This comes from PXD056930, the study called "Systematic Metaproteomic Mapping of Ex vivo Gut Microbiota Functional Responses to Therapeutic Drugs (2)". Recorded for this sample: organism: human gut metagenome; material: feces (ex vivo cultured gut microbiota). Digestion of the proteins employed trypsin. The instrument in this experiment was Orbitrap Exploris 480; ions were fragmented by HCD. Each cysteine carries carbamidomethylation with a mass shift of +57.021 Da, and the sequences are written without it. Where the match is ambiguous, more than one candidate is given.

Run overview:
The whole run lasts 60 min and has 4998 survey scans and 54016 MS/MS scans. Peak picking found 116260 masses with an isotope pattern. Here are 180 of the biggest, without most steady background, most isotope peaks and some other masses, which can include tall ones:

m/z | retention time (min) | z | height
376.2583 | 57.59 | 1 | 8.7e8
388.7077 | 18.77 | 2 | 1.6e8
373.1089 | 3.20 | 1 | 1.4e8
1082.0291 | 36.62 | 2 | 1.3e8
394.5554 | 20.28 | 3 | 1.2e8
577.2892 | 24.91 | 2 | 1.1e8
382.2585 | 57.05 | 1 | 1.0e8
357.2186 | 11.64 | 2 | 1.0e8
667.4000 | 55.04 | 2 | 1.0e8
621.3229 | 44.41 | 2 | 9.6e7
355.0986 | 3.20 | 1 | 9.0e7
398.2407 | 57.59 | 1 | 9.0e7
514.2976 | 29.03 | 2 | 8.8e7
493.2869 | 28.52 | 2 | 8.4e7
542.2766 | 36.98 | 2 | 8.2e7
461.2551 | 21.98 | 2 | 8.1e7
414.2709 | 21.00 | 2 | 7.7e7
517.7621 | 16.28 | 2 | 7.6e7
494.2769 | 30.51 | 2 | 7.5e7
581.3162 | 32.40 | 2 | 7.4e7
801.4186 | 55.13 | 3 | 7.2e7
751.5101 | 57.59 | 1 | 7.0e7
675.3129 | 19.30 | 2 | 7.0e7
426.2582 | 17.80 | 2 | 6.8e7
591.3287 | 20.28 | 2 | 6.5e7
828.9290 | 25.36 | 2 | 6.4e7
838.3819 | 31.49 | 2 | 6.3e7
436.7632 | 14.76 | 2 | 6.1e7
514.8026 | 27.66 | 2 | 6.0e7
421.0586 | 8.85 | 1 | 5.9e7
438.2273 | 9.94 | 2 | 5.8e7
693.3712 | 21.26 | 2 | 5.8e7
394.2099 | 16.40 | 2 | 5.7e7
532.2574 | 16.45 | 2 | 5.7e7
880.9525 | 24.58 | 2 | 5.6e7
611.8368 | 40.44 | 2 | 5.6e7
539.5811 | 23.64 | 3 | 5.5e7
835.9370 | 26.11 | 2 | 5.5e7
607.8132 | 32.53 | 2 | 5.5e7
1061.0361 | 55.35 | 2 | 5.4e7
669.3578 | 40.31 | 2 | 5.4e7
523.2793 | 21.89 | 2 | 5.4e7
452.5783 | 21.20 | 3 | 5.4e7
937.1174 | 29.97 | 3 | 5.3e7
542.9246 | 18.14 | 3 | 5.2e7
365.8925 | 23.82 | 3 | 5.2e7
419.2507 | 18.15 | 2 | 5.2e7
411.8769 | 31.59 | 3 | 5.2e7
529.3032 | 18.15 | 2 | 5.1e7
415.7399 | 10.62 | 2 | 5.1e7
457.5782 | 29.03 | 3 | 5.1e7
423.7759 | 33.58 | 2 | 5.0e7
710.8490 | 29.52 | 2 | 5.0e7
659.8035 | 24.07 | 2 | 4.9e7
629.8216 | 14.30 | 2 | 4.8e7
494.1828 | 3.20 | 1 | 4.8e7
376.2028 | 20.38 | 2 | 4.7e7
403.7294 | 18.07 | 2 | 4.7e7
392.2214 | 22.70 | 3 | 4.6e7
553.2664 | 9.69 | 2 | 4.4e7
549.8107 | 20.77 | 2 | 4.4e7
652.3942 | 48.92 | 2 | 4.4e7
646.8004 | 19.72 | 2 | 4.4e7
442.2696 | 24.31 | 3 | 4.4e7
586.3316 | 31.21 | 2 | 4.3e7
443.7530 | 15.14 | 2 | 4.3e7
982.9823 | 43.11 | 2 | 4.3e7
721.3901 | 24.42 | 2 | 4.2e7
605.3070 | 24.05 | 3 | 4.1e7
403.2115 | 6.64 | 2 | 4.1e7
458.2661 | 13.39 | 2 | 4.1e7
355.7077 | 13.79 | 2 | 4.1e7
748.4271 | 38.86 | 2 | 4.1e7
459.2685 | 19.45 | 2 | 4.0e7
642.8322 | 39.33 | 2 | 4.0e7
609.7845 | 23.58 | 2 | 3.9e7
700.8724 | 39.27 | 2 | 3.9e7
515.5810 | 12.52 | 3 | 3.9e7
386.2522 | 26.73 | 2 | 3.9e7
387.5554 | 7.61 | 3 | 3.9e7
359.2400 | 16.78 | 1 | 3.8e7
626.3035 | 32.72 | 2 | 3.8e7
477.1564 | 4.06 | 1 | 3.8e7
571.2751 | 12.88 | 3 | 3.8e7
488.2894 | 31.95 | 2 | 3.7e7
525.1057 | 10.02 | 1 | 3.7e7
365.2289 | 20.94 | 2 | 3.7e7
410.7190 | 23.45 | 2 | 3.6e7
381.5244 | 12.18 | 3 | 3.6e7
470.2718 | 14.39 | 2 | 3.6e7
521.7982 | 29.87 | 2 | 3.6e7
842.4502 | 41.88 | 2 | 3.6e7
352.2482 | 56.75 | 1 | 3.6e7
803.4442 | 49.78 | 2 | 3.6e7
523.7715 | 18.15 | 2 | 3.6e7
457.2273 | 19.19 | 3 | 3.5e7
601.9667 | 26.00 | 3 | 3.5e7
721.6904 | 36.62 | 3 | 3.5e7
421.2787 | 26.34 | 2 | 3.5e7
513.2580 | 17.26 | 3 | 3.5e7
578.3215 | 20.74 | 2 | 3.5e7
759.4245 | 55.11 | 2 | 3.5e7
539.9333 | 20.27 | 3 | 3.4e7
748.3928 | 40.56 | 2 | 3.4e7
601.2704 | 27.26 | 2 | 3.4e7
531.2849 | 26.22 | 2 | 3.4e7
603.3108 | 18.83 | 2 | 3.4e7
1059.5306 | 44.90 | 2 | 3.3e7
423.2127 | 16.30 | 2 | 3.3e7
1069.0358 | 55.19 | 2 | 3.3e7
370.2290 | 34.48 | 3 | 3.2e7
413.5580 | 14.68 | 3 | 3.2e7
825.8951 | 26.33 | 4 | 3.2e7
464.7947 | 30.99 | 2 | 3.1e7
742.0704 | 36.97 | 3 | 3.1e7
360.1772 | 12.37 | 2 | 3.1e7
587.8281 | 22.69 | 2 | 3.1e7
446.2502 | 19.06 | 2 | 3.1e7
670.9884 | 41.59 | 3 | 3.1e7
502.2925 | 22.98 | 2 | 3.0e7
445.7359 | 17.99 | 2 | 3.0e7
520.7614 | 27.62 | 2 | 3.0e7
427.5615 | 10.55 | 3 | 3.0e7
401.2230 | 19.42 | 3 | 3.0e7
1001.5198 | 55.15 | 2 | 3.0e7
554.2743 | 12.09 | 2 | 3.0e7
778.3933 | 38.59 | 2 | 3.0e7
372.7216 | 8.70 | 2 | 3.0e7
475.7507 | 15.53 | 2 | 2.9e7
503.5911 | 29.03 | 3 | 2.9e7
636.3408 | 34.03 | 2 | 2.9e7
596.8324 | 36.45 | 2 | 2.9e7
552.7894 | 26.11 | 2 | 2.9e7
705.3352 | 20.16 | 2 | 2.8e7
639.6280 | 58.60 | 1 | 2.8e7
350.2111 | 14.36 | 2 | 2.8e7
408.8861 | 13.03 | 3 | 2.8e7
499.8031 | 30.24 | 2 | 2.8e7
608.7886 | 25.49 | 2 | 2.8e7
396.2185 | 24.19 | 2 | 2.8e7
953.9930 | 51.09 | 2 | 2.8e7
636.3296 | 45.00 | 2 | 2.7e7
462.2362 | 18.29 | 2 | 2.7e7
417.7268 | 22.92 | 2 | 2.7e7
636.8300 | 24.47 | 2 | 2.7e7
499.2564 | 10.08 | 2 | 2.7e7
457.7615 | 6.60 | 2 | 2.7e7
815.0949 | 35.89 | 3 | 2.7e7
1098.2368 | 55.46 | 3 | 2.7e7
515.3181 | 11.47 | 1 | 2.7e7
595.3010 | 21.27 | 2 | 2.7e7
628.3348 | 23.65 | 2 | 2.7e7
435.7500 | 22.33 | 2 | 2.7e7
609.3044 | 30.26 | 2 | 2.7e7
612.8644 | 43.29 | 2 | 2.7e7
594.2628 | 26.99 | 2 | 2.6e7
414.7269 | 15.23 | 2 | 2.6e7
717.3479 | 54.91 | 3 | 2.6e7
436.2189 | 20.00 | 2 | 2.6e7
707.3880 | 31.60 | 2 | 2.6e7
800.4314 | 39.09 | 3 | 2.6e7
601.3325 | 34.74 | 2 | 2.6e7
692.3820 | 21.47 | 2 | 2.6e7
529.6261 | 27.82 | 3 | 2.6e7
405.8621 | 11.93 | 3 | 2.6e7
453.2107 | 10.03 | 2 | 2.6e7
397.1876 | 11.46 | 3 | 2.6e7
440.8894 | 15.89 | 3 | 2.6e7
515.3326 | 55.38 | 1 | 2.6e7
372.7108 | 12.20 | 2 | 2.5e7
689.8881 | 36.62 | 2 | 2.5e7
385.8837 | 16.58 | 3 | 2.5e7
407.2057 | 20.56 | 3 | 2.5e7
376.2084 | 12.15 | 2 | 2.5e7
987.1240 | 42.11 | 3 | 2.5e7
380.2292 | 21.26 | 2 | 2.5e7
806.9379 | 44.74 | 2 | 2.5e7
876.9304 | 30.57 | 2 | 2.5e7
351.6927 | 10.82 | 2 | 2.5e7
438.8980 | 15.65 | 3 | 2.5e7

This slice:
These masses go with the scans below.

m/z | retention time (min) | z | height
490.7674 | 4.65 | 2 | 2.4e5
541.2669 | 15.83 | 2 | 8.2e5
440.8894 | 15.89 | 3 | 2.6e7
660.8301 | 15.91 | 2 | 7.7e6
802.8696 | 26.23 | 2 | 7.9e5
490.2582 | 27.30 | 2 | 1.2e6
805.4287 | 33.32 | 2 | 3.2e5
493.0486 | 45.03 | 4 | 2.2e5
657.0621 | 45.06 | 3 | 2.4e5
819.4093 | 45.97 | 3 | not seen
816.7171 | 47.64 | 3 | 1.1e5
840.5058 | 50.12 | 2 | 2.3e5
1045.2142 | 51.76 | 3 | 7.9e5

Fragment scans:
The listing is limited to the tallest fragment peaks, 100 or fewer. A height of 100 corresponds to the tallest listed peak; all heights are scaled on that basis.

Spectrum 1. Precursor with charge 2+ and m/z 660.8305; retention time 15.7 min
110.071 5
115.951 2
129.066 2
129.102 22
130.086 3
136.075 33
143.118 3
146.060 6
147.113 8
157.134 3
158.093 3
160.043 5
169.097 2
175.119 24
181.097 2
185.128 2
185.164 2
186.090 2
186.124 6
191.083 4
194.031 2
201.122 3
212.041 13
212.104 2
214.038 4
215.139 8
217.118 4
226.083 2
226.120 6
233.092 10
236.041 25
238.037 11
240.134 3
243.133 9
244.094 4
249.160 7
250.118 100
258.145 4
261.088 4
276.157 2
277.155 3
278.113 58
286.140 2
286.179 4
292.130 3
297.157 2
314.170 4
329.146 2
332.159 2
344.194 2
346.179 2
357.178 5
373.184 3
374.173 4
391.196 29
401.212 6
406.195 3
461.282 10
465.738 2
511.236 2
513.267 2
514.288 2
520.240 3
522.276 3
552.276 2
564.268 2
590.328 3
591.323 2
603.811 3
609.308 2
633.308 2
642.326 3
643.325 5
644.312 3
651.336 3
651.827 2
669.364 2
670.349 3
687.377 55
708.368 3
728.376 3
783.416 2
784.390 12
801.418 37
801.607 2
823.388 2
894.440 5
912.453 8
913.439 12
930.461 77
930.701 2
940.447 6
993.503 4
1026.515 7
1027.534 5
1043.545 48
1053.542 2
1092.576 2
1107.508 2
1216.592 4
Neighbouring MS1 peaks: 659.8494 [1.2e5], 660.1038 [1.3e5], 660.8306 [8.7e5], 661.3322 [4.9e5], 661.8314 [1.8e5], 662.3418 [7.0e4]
Leading candidate: NYIENPESAKR, confident
Annotated peaks: 136.075 [Y immonium] | 158.093 [y1-NH3] | 175.119 [y1] | 212.104 [internal NP] | 215.139 [internal IE-CO] | 226.083 [internal EN-H2O] | 243.133 [internal IE] | 244.094 [internal EN] | 249.160 [internal YI-CO] | 250.118 [a2] | 261.088 [b2-NH3] | 277.155 [internal YI] | 278.113 [b2] | 344.194 [y6++] | 357.178 [internal IEN] | 373.184 [b3-H2O] | 374.173 [b3-NH3] | 391.196 [b3] | 401.212 [y7++] | 406.195 [internal YIE] | 461.282 [y4] | 465.738 [y8++] | 513.267 [y9-H2O++] | 520.240 [b4] | 522.276 [y9++] | 590.328 [y5] | 603.811 [y10++] | 651.827 [precursor-H2O++] | 669.364 [y6-H2O] | 670.349 [y6-NH3] | 687.377 [y6] | 783.416 [y7-H2O] | 784.390 [y7-NH3] | 801.418 [y7] | 912.453 [y8-H2O] | 913.439 [y8-NH3] | 930.461 [y8] | 1026.515 [y9-NH3] | 1043.545 [y9]

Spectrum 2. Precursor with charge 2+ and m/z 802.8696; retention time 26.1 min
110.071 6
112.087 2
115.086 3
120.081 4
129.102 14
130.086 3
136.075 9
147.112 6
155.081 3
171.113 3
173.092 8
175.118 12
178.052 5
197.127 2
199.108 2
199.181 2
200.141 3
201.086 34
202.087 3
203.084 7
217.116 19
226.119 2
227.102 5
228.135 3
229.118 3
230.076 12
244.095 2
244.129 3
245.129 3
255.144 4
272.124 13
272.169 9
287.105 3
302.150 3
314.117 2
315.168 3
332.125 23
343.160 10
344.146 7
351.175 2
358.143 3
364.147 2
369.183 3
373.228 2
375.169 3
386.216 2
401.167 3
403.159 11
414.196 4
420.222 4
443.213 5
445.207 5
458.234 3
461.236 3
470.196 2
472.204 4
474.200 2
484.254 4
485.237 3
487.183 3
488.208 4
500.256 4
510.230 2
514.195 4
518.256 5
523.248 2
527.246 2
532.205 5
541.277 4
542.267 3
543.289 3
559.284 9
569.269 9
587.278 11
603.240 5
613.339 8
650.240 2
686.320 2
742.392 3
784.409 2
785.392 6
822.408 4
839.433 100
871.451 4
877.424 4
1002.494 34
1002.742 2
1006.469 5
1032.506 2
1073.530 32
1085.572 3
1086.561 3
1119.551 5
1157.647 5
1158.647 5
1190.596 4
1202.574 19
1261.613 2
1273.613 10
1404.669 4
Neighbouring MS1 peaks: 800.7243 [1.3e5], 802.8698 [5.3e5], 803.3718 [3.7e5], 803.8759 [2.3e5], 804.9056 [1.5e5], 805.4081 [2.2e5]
Leading candidate: AEMAEAYPEINNPR, confident
Annotated peaks: 112.087 [R-NH3 immonium] | 136.075 [Y immonium] | 173.092 [a2] | 175.118 [y1] | 199.108 [internal PE-CO] | 201.086 [b2] | 202.087 [b2 13C] | 203.084 [internal MA] | 227.102 [internal PE] | 228.135 [internal IN] | 255.144 [y2-NH3] | 272.124 [internal AEA] | 272.169 [y2] | 314.117 [b3-H2O] | 332.125 [b3] | 364.147 [internal EAY] | 369.183 [y3-NH3] | 375.169 [a4] | 386.216 [y3] | 403.159 [b4] | 420.222 [y7++] | 500.256 [y4] | 514.195 [b5-H2O] | 532.205 [b5] | 603.240 [b6] | 613.339 [y5] | 742.392 [y6] | 822.408 [y7-NH3] | 839.433 [y7] | 1002.494 [y8] | 1073.530 [y9] | 1202.574 [y10] | 1273.613 [y11] | 1404.669 [y12]

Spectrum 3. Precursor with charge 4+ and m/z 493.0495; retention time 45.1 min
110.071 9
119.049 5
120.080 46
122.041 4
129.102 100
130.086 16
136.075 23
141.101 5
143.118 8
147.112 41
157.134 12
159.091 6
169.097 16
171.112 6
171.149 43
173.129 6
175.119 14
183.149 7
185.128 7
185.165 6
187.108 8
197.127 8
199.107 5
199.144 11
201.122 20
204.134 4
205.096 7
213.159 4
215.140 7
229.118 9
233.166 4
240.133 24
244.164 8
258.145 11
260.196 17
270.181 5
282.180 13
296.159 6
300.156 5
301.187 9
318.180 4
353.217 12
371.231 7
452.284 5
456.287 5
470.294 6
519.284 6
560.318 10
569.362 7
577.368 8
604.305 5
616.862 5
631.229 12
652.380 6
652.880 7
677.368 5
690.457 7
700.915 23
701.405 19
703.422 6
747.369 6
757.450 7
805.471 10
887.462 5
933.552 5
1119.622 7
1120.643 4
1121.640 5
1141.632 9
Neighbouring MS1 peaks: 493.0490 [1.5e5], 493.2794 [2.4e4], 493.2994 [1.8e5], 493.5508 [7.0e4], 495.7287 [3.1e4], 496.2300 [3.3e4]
Leading candidate: VVEKLPAIADKDIGFILK, confident
Annotated peaks: 120.080 [F immonium] | 129.102 [y1-H2O] | 130.086 [y1-NH3] | 147.112 [y1] | 171.149 [a2] | 199.144 [b2] | 260.196 [y2] | 282.180 [internal LPA] | 300.156 [internal IAD] | 318.180 [internal IGF] | 353.217 [internal PAIA] | 452.284 [b9-H2O++] | 456.287 [b4] | 470.294 [internal VEKL] | 560.318 [y10++] | 569.362 [b5] | 577.368 [y5] | 616.862 [y11++] | 652.380 [y12++] | 652.880 [y12++ 13C] | 690.457 [y6] | 700.915 [y13++] | 757.450 [y14++] | 805.471 [y7] | 1119.622 [y10]

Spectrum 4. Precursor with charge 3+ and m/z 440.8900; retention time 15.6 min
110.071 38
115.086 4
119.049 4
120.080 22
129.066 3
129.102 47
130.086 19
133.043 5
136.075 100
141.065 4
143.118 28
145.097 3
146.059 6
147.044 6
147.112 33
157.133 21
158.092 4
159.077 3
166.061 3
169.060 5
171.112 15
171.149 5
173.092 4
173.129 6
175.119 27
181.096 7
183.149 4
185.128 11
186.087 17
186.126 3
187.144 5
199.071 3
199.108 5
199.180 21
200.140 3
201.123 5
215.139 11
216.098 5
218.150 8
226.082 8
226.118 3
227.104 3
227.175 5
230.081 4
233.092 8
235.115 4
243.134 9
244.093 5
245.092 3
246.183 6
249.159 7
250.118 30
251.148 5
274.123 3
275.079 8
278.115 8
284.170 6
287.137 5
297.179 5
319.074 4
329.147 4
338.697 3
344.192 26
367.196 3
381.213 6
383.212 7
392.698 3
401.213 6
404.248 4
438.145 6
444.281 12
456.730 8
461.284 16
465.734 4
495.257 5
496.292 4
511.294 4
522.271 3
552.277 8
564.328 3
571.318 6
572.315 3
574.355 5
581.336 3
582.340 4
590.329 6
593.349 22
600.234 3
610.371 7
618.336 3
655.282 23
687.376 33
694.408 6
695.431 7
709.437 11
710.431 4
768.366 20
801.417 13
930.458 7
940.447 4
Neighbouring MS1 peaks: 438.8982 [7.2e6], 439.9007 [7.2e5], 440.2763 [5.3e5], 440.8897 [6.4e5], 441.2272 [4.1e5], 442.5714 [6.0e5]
Same neutral mass as scan 1, at another charge and at about the same time. Recurring here: scan 1's y5, y6, y6++, y7, y7++, y8, y8++ and y9++.
Leading candidate: NYIENPESAKR, confident
Annotated peaks: 136.075 [Y immonium] | 158.092 [y1-NH3] | 175.119 [y1] | 250.118 [a2] | 278.115 [b2] | 344.192 [y6++] | 392.698 [y7-NH3++] | 401.213 [y7++] | 456.730 [y8-H2O++] | 461.284 [y4] | 465.734 [y8++] | 522.271 [y9++] | 572.315 [y5-H2O] | 590.329 [y5] | 687.376 [y6] | 801.417 [y7] | 930.458 [y8]

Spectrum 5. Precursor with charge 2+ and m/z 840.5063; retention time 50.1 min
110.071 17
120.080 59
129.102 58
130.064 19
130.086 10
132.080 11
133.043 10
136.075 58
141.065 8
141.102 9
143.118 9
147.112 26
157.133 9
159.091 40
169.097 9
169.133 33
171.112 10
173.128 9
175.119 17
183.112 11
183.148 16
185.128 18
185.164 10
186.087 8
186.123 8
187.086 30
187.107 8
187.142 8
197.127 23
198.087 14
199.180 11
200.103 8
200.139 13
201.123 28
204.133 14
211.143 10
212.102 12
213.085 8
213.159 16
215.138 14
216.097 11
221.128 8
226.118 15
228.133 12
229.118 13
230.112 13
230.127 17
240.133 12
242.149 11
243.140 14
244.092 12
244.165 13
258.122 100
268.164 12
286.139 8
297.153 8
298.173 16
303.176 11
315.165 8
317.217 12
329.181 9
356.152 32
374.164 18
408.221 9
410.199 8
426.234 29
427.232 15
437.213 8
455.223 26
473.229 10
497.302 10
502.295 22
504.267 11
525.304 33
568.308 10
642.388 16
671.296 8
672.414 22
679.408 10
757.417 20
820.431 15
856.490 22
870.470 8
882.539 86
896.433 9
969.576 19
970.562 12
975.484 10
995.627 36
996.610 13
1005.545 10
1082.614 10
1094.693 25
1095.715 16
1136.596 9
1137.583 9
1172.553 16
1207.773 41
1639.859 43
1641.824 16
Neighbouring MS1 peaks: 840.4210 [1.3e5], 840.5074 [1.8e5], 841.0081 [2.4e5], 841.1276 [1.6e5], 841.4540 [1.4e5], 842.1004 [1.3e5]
Leading candidate: GTNTVIVLPIGIGQLGK, confident
Annotated peaks: 129.102 [y1-H2O] | 130.086 [y1-NH3] | 141.065 [b2-H2O] | 147.112 [y1] | 186.123 [y2-H2O] | 187.107 [y2-NH3] | 204.133 [y2] | 228.133 [internal GIG] | 268.164 [internal PIG] | 297.153 [internal NTV-H2O] | 315.165 [internal NTV] | 317.217 [y3] | 356.152 [b4-H2O] | 374.164 [b4] | 455.223 [b5-H2O] | 473.229 [b5] | 502.295 [y5] | 568.308 [b6-H2O] | 882.539 [y9] | 995.627 [y10] | 1094.693 [y11] | 1207.773 [y12]
Probably mixed in: AWVPVTQVPNCWLLVDGVNKPK [z=3] - 244.165 [y2] | 258.122 [b2] | 642.388 [y6] | 757.417 [y7] | 856.490 [y8] | 1639.859 [y14]

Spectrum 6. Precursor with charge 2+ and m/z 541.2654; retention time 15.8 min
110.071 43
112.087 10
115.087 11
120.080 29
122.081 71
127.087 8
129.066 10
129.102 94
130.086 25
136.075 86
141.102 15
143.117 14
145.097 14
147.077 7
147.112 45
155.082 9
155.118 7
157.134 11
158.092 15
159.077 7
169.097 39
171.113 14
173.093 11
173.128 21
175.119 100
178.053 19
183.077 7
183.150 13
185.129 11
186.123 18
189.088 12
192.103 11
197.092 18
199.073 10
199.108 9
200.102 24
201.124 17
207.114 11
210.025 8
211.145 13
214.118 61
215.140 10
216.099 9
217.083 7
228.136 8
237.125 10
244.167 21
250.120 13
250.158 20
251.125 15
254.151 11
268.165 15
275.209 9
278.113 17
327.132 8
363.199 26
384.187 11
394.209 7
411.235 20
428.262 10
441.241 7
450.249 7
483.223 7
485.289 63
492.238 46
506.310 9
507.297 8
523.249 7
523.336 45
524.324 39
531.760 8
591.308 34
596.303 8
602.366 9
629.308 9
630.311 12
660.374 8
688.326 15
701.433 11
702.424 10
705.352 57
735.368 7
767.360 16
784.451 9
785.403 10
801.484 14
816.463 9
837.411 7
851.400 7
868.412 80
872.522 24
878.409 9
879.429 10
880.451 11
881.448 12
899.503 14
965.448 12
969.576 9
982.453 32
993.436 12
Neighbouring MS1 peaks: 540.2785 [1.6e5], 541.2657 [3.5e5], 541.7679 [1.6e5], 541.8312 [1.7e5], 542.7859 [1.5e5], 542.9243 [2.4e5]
Leading candidate: VNYNVESTR, confident
Annotated peaks: 112.087 [R-NH3 immonium] | 136.075 [Y immonium] | 158.092 [y1-NH3] | 175.119 [y1] | 186.123 [a2] | 197.092 [b2-NH3] | 214.118 [b2] | 363.199 [y3] | 483.223 [y8-NH3++] | 492.238 [y4] | 591.308 [y5] | 688.326 [y6-NH3] | 705.352 [y6] | 868.412 [y7] | 982.453 [y8]

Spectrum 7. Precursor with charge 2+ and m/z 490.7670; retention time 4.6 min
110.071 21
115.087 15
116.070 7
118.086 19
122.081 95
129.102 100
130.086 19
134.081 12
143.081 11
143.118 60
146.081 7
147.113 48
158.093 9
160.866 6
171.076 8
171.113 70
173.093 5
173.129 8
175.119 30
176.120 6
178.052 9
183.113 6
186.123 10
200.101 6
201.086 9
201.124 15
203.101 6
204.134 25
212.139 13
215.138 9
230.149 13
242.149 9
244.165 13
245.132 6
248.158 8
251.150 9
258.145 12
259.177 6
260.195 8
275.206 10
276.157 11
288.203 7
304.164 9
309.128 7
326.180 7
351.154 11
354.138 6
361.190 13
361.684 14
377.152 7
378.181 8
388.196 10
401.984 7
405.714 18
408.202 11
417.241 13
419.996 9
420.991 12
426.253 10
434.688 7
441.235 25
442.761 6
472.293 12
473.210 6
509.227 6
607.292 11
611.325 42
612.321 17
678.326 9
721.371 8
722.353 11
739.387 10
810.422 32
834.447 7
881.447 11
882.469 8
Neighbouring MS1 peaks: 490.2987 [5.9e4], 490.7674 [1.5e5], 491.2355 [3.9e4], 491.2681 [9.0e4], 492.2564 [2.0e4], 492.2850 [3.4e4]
Leading candidate: VAAQGHNVGK, confident
Annotated peaks: 110.071 [H immonium] | 129.102 [y1-H2O] | 130.086 [y1-NH3] | 143.118 [a2] | 147.113 [y1] | 171.113 [b2] | 186.123 [y2-H2O] | 204.134 [y2] | 242.149 [b3] | 309.128 [internal GHN] | 361.684 [y7-NH3++] | 405.714 [y8++] | 417.241 [y4] | 441.235 [y9++] | 611.325 [y6] | 678.326 [b7] | 722.353 [y7-NH3] | 739.387 [y7] | 810.422 [y8] | 881.447 [y9]

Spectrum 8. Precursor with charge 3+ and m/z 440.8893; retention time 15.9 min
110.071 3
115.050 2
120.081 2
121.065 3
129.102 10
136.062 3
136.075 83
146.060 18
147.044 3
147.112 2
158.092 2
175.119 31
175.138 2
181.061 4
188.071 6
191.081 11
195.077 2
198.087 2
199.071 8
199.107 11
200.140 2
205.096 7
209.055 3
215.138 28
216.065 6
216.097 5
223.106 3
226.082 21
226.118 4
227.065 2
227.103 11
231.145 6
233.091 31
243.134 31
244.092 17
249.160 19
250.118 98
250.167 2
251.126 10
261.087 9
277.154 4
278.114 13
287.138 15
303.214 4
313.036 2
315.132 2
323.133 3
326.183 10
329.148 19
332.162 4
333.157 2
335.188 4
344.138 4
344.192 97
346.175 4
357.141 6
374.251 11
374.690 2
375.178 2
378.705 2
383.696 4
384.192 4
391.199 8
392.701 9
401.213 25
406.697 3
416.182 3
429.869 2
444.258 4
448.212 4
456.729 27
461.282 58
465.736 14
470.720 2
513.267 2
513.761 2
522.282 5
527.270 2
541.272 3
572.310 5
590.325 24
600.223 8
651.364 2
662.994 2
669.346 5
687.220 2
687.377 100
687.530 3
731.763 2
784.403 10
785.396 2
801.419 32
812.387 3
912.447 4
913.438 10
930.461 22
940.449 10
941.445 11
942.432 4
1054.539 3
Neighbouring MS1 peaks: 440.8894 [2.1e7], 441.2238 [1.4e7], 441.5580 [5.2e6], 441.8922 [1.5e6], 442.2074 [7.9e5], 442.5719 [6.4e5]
Same neutral mass as scan 1, at another charge and at about the same time. The peaks in common include that scan's y5, y6, y6++, y7, y7++, y8, y8++ and y9++.
Leading candidate: NYIENPESAKR, confident
Annotated peaks: 136.075 [Y immonium] | 158.092 [y1-NH3] | 175.119 [y1] | 199.107 [internal PE-CO] | 200.140 [internal AK] | 215.138 [internal IE-CO] | 216.097 [internal EN-CO] | 226.082 [internal EN-H2O] | 227.103 [internal PE] | 231.145 [y4++] | 243.134 [internal IE] | 244.092 [internal EN] | 249.160 [internal YI-CO] | 250.118 [a2] | 261.087 [b2-NH3] | 277.154 [internal YI] | 278.114 [b2] | 303.214 [y2] | 335.188 [y6-H2O++] | 344.192 [y6++] | 374.251 [y3] | 391.199 [b3] | 392.701 [y7-NH3++] | 401.213 [y7++] | 444.258 [y4-NH3] | 456.729 [y8-H2O++] | 461.282 [y4] | 465.736 [y8++] | 513.267 [y9-H2O++] | 513.761 [y9-NH3++] | 522.282 [y9++] | 572.310 [y5-H2O] | 590.325 [y5] | 687.377 [y6] | 784.403 [y7-NH3] | 801.419 [y7] | 912.447 [y8-H2O] | 913.438 [y8-NH3] | 930.461 [y8]

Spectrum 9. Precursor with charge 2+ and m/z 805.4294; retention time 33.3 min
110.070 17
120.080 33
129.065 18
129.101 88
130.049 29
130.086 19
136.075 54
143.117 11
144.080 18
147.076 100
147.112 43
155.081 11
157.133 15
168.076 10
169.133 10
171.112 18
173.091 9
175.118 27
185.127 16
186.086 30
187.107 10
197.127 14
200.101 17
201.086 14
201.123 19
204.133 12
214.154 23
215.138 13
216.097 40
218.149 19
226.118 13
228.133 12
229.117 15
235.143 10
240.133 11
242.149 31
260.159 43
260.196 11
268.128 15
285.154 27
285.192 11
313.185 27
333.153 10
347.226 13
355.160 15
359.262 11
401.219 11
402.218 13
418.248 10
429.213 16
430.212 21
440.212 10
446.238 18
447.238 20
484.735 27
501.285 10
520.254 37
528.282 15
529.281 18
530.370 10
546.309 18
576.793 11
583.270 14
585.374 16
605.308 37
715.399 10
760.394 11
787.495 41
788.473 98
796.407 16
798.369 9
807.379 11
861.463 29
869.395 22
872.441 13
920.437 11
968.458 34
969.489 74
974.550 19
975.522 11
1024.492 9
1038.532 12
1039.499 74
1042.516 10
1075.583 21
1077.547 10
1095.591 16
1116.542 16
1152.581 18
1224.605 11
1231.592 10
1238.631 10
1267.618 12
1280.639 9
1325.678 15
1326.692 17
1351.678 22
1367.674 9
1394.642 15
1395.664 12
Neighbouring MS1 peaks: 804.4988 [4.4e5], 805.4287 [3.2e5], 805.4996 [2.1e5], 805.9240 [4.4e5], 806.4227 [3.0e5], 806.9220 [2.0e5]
Leading candidate: QGVSYTLTADNITVK, confident
Annotated peaks: 129.101 [y1-H2O] | 130.086 [y1-NH3] | 136.075 [Y immonium] | 147.112 [y1] | 168.076 [b2-H2O] | 186.086 [b2] | 268.128 [b3-NH3] | 285.154 [b3] | 347.226 [y3] | 355.160 [b4-NH3] | 861.463 [y8] | 974.550 [y9] | 1075.583 [y10] | 1325.678 [y12] | 1326.692 [y12 13C]

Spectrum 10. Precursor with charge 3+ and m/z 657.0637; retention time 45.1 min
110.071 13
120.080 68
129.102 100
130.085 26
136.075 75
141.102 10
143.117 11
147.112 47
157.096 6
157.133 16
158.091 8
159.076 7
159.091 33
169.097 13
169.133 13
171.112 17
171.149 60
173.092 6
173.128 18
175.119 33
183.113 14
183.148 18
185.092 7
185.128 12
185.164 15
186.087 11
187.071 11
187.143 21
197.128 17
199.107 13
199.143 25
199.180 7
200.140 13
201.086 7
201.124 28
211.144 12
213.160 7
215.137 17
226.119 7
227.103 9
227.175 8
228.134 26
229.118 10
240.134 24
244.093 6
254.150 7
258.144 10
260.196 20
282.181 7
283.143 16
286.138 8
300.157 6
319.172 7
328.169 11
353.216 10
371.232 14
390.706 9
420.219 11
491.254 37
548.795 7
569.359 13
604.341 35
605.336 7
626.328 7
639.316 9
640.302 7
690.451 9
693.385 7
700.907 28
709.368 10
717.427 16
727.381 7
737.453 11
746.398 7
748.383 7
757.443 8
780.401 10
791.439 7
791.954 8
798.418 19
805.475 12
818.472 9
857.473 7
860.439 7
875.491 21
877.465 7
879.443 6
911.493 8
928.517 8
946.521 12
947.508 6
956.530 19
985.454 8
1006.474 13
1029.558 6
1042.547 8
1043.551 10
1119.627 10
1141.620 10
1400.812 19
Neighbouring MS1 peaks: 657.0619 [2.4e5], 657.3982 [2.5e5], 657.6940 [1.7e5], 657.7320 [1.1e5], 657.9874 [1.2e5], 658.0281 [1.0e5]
The same neutral mass as scan 3, at another charge and at about the same time. Shared peaks include scan 3's b5, y1, y2, y6, y7, y10, y13++ and y14++.
Leading candidate: VVEKLPAIADKDIGFILK, confident
Annotated peaks: 120.080 [F immonium] | 129.102 [y1-H2O] | 130.085 [y1-NH3] | 147.112 [y1] | 171.149 [a2] | 187.143 [y3++] | 199.143 [b2] | 260.196 [y2] | 282.181 [internal LPA] | 286.138 [internal DIG] | 353.216 [internal PAIA] | 569.359 [b5] | 690.451 [y6] | 700.907 [y13++] | 737.453 [b7] | 757.443 [y14++] | 805.475 [y7] | 1119.627 [y10] | 1400.812 [y13]
Probably mixed in: MPVIGGATALNAGTLIATGSR [z=3] - 175.119 [y1] | 319.172 [y3] | 328.169 [b3] | 420.219 [y4] | 491.254 [y5] | 604.341 [y6] | 626.328 [b7] | 727.381 [b8] | 798.418 [b9] | 818.472 [y8] | 875.491 [y9] | 911.493 [b10] | 946.521 [y10]

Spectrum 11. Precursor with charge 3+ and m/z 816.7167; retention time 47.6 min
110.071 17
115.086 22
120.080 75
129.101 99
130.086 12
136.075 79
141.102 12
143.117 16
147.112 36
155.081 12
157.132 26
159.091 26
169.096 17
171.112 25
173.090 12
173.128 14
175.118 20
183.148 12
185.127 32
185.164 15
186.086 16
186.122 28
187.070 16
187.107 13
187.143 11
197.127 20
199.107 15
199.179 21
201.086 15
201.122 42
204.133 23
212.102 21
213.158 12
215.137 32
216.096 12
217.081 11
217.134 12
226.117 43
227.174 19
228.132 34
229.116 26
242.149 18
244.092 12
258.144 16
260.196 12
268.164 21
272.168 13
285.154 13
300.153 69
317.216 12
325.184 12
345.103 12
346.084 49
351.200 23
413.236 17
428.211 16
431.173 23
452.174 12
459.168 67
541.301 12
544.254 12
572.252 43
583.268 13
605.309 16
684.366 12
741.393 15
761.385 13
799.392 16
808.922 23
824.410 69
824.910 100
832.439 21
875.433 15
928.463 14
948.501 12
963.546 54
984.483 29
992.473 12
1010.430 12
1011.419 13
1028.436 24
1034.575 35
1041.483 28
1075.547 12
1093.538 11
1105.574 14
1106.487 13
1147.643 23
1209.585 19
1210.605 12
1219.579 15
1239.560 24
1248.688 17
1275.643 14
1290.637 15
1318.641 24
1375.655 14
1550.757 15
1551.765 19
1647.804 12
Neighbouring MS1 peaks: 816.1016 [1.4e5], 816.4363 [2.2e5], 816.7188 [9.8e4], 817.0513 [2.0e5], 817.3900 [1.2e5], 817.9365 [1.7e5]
Leading candidate: DNDFLNHTAPNPQGWGYAVFGK, fairly confident
Annotated peaks: 110.071 [H immonium] | 120.080 [F immonium] | 129.101 [y1-H2O] | 130.086 [y1-NH3] | 136.075 [Y immonium] | 147.112 [y1] | 159.091 [W immonium] | 186.122 [y2-H2O] | 187.107 [y2-NH3] | 204.133 [y2] | 345.103 [b3] | 351.200 [y3] | 605.309 [y11++] | 684.366 [y6] | 741.393 [y7] | 984.483 [y9] | 1010.430 [b9-H2O] | 1011.419 [b9-NH3] | 1028.436 [b9] | 1209.585 [y11] | 1239.560 [b11]

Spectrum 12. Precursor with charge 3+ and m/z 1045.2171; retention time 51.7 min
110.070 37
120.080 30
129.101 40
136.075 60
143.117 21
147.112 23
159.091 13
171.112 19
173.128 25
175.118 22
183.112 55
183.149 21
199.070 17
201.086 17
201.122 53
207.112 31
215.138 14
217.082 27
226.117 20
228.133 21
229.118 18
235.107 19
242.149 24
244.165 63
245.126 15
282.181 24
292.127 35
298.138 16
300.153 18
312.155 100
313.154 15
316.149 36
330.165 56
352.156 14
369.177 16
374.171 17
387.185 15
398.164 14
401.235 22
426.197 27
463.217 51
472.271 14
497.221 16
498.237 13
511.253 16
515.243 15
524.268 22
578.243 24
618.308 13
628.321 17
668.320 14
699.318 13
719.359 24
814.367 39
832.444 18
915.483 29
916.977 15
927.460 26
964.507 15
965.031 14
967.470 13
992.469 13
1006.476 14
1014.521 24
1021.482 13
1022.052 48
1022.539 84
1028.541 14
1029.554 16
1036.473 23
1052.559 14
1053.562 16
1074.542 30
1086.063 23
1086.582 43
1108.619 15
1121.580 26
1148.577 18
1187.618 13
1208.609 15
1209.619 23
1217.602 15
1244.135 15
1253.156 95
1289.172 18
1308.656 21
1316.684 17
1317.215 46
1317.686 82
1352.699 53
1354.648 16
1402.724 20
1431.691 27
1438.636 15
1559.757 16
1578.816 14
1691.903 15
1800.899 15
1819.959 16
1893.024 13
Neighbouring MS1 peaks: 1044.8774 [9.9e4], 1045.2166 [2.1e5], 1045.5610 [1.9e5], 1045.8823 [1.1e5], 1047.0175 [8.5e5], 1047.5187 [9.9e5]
Leading candidate: LSEVAGAPIALVSTGPDREQTILHVDPFEA with an M+1 precursor, fairly confident
Annotated peaks: 110.070 [H immonium] | 120.080 [F immonium] | 173.128 [a2] | 183.112 [b2-H2O] | 201.086 [y2-H2O] | 201.122 [b2] | 226.117 [internal GAP] | 228.133 [internal VAG] | 282.181 [internal API] | 298.138 [internal SEV-H2O] | 300.153 [internal EVA] | 312.155 [b3-H2O] | 316.149 [internal SEV] | 330.165 [b3] | 374.171 [internal PFE] | 387.185 [internal SEVA] | 401.235 [internal LVST] | 463.217 [y4] | 578.243 [y5] | 628.321 [b7] | 814.367 [y7] | 927.460 [y8] | 1006.476 [y18++] | 1022.539 [y9-H2O] | 1244.135 [y23-H2O++] | 1253.156 [y23++] | 1308.656 [y25-NH3++] | 1352.699 [y26++] | 1578.816 [b17]

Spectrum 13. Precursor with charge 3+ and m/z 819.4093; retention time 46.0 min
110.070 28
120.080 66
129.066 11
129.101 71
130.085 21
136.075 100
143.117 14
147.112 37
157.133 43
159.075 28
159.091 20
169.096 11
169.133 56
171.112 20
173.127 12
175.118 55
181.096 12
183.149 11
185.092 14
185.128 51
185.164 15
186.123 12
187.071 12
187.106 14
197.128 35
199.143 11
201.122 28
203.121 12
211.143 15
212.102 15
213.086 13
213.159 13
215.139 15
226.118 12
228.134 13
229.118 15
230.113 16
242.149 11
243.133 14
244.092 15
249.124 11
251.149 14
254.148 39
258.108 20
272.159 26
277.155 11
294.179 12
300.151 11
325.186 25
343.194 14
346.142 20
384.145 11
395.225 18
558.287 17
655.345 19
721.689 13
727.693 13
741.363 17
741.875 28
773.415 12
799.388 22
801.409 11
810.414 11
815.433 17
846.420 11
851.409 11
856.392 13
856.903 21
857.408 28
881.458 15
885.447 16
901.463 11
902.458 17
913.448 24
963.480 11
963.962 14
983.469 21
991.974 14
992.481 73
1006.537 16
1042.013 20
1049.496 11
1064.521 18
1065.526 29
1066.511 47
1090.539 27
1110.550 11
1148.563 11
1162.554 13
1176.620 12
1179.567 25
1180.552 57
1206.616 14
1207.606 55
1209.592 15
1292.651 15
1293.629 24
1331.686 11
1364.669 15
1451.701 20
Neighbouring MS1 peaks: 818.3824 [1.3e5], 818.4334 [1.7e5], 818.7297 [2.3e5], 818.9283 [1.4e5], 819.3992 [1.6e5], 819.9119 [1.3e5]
Leading candidate: no reliable match

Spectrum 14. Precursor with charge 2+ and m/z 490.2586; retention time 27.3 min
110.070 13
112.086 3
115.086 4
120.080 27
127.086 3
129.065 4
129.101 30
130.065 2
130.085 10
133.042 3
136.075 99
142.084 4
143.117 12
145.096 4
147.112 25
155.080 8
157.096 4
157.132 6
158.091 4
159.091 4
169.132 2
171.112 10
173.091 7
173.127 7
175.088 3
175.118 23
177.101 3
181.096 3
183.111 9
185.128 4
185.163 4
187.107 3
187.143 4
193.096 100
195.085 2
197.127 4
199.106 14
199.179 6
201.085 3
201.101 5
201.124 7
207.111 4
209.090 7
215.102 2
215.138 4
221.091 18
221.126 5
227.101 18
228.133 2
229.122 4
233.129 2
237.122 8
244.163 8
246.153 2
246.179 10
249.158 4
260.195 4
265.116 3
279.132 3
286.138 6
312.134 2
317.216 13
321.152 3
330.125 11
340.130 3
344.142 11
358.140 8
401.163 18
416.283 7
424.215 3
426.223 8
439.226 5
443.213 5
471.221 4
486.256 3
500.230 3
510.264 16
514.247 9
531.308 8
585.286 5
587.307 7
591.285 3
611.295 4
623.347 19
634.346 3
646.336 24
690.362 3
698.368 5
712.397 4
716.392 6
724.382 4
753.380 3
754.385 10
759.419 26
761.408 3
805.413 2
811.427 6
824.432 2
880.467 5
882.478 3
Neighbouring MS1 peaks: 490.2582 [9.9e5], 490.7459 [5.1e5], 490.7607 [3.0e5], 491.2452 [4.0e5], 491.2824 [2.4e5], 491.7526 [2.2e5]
Leading candidate: GYLDDVAVK, confident
Annotated peaks: 129.101 [y1-H2O] | 130.085 [y1-NH3] | 136.075 [Y immonium] | 147.112 [y1] | 193.096 [a2] | 221.091 [b2] | 246.179 [y2] | 286.138 [internal DVA] | 317.216 [y3] | 330.125 [internal DDV] | 344.142 [internal LDD] | 401.163 [internal DDVA] | 416.283 [y4] | 443.213 [internal LDDV] | 531.308 [y5] | 646.336 [y6] | 759.419 [y7]

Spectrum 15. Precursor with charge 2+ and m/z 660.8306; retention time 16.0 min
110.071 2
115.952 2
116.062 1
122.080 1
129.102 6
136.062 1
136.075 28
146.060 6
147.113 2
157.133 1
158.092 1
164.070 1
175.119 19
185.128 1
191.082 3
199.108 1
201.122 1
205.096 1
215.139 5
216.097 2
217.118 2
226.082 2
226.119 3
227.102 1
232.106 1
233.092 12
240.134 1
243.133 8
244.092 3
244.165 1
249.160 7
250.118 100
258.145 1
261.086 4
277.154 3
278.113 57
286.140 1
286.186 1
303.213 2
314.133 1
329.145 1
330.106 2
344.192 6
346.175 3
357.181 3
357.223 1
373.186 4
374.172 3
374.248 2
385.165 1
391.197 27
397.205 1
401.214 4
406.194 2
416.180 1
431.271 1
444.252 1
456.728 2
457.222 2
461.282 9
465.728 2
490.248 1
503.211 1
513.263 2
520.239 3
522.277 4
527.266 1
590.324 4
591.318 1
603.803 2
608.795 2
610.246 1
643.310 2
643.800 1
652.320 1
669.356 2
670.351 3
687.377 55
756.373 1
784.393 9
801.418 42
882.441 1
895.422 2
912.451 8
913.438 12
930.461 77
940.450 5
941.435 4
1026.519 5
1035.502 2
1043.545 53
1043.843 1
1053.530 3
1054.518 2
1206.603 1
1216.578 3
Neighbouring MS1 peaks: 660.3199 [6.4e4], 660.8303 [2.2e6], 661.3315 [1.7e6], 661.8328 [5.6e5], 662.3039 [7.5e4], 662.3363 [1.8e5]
The same precursor as scan 1 and at about the same time. The peaks in common include that scan's y6, y6++, y7, y7++, y8, y9, y9++ and y10++.
Leading candidate: NYIENPESAKR, confident
Annotated peaks: 136.075 [Y immonium] | 158.092 [y1-NH3] | 175.119 [y1] | 199.108 [internal PE-CO] | 215.139 [internal IE-CO] | 216.097 [internal EN-CO] | 226.082 [internal EN-H2O] | 227.102 [internal PE] | 243.133 [internal IE] | 244.092 [internal EN] | 249.160 [internal YI-CO] | 250.118 [a2] | 261.086 [b2-NH3] | 277.154 [internal YI] | 278.113 [b2] | 286.186 [y2-NH3] | 303.213 [y2] | 314.133 [internal PES] | 344.192 [y6++] | 357.223 [y3-NH3] | 373.186 [b3-H2O] | 374.172 [b3-NH3] | 374.248 [y3] | 391.197 [b3] | 401.214 [y7++] | 406.194 [internal YIE] | 444.252 [y4-NH3] | 456.728 [y8-H2O++] | 457.222 [y8-NH3++] | 461.282 [y4] | 503.211 [b4-NH3] | 513.263 [internal PESAK] | 520.239 [b4] | 522.277 [y9++] | 590.324 [y5] | 603.803 [y10++] | 652.320 [precursor-NH3++] | 670.351 [y6-NH3] | 687.377 [y6] | 784.393 [y7-NH3] | 801.418 [y7] | 912.451 [y8-H2O] | 913.438 [y8-NH3] | 930.461 [y8] | 1026.519 [y9-NH3] | 1043.545 [y9] | 1206.603 [y10]

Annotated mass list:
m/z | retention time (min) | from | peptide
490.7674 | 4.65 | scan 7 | VAAQGHNVGK
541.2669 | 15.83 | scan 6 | VNYNVESTR
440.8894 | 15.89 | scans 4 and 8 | NYIENPESAKR
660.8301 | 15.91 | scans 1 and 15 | NYIENPESAKR
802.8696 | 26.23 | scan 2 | AEMAEAYPEINNPR
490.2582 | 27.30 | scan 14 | GYLDDVAVK
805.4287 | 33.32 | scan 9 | QGVSYTLTADNITVK
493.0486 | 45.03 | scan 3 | VVEKLPAIADKDIGFILK
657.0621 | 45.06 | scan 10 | VVEKLPAIADKDIGFILK
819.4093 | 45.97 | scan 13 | not assigned
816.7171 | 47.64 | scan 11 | DNDFLNHTAPNPQGWGYAVFGK
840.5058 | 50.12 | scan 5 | GTNTVIVLPIGIGQLGK
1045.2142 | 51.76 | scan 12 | LSEVAGAPIALVSTGPDREQTILHVDPFEA with an M+1 precursor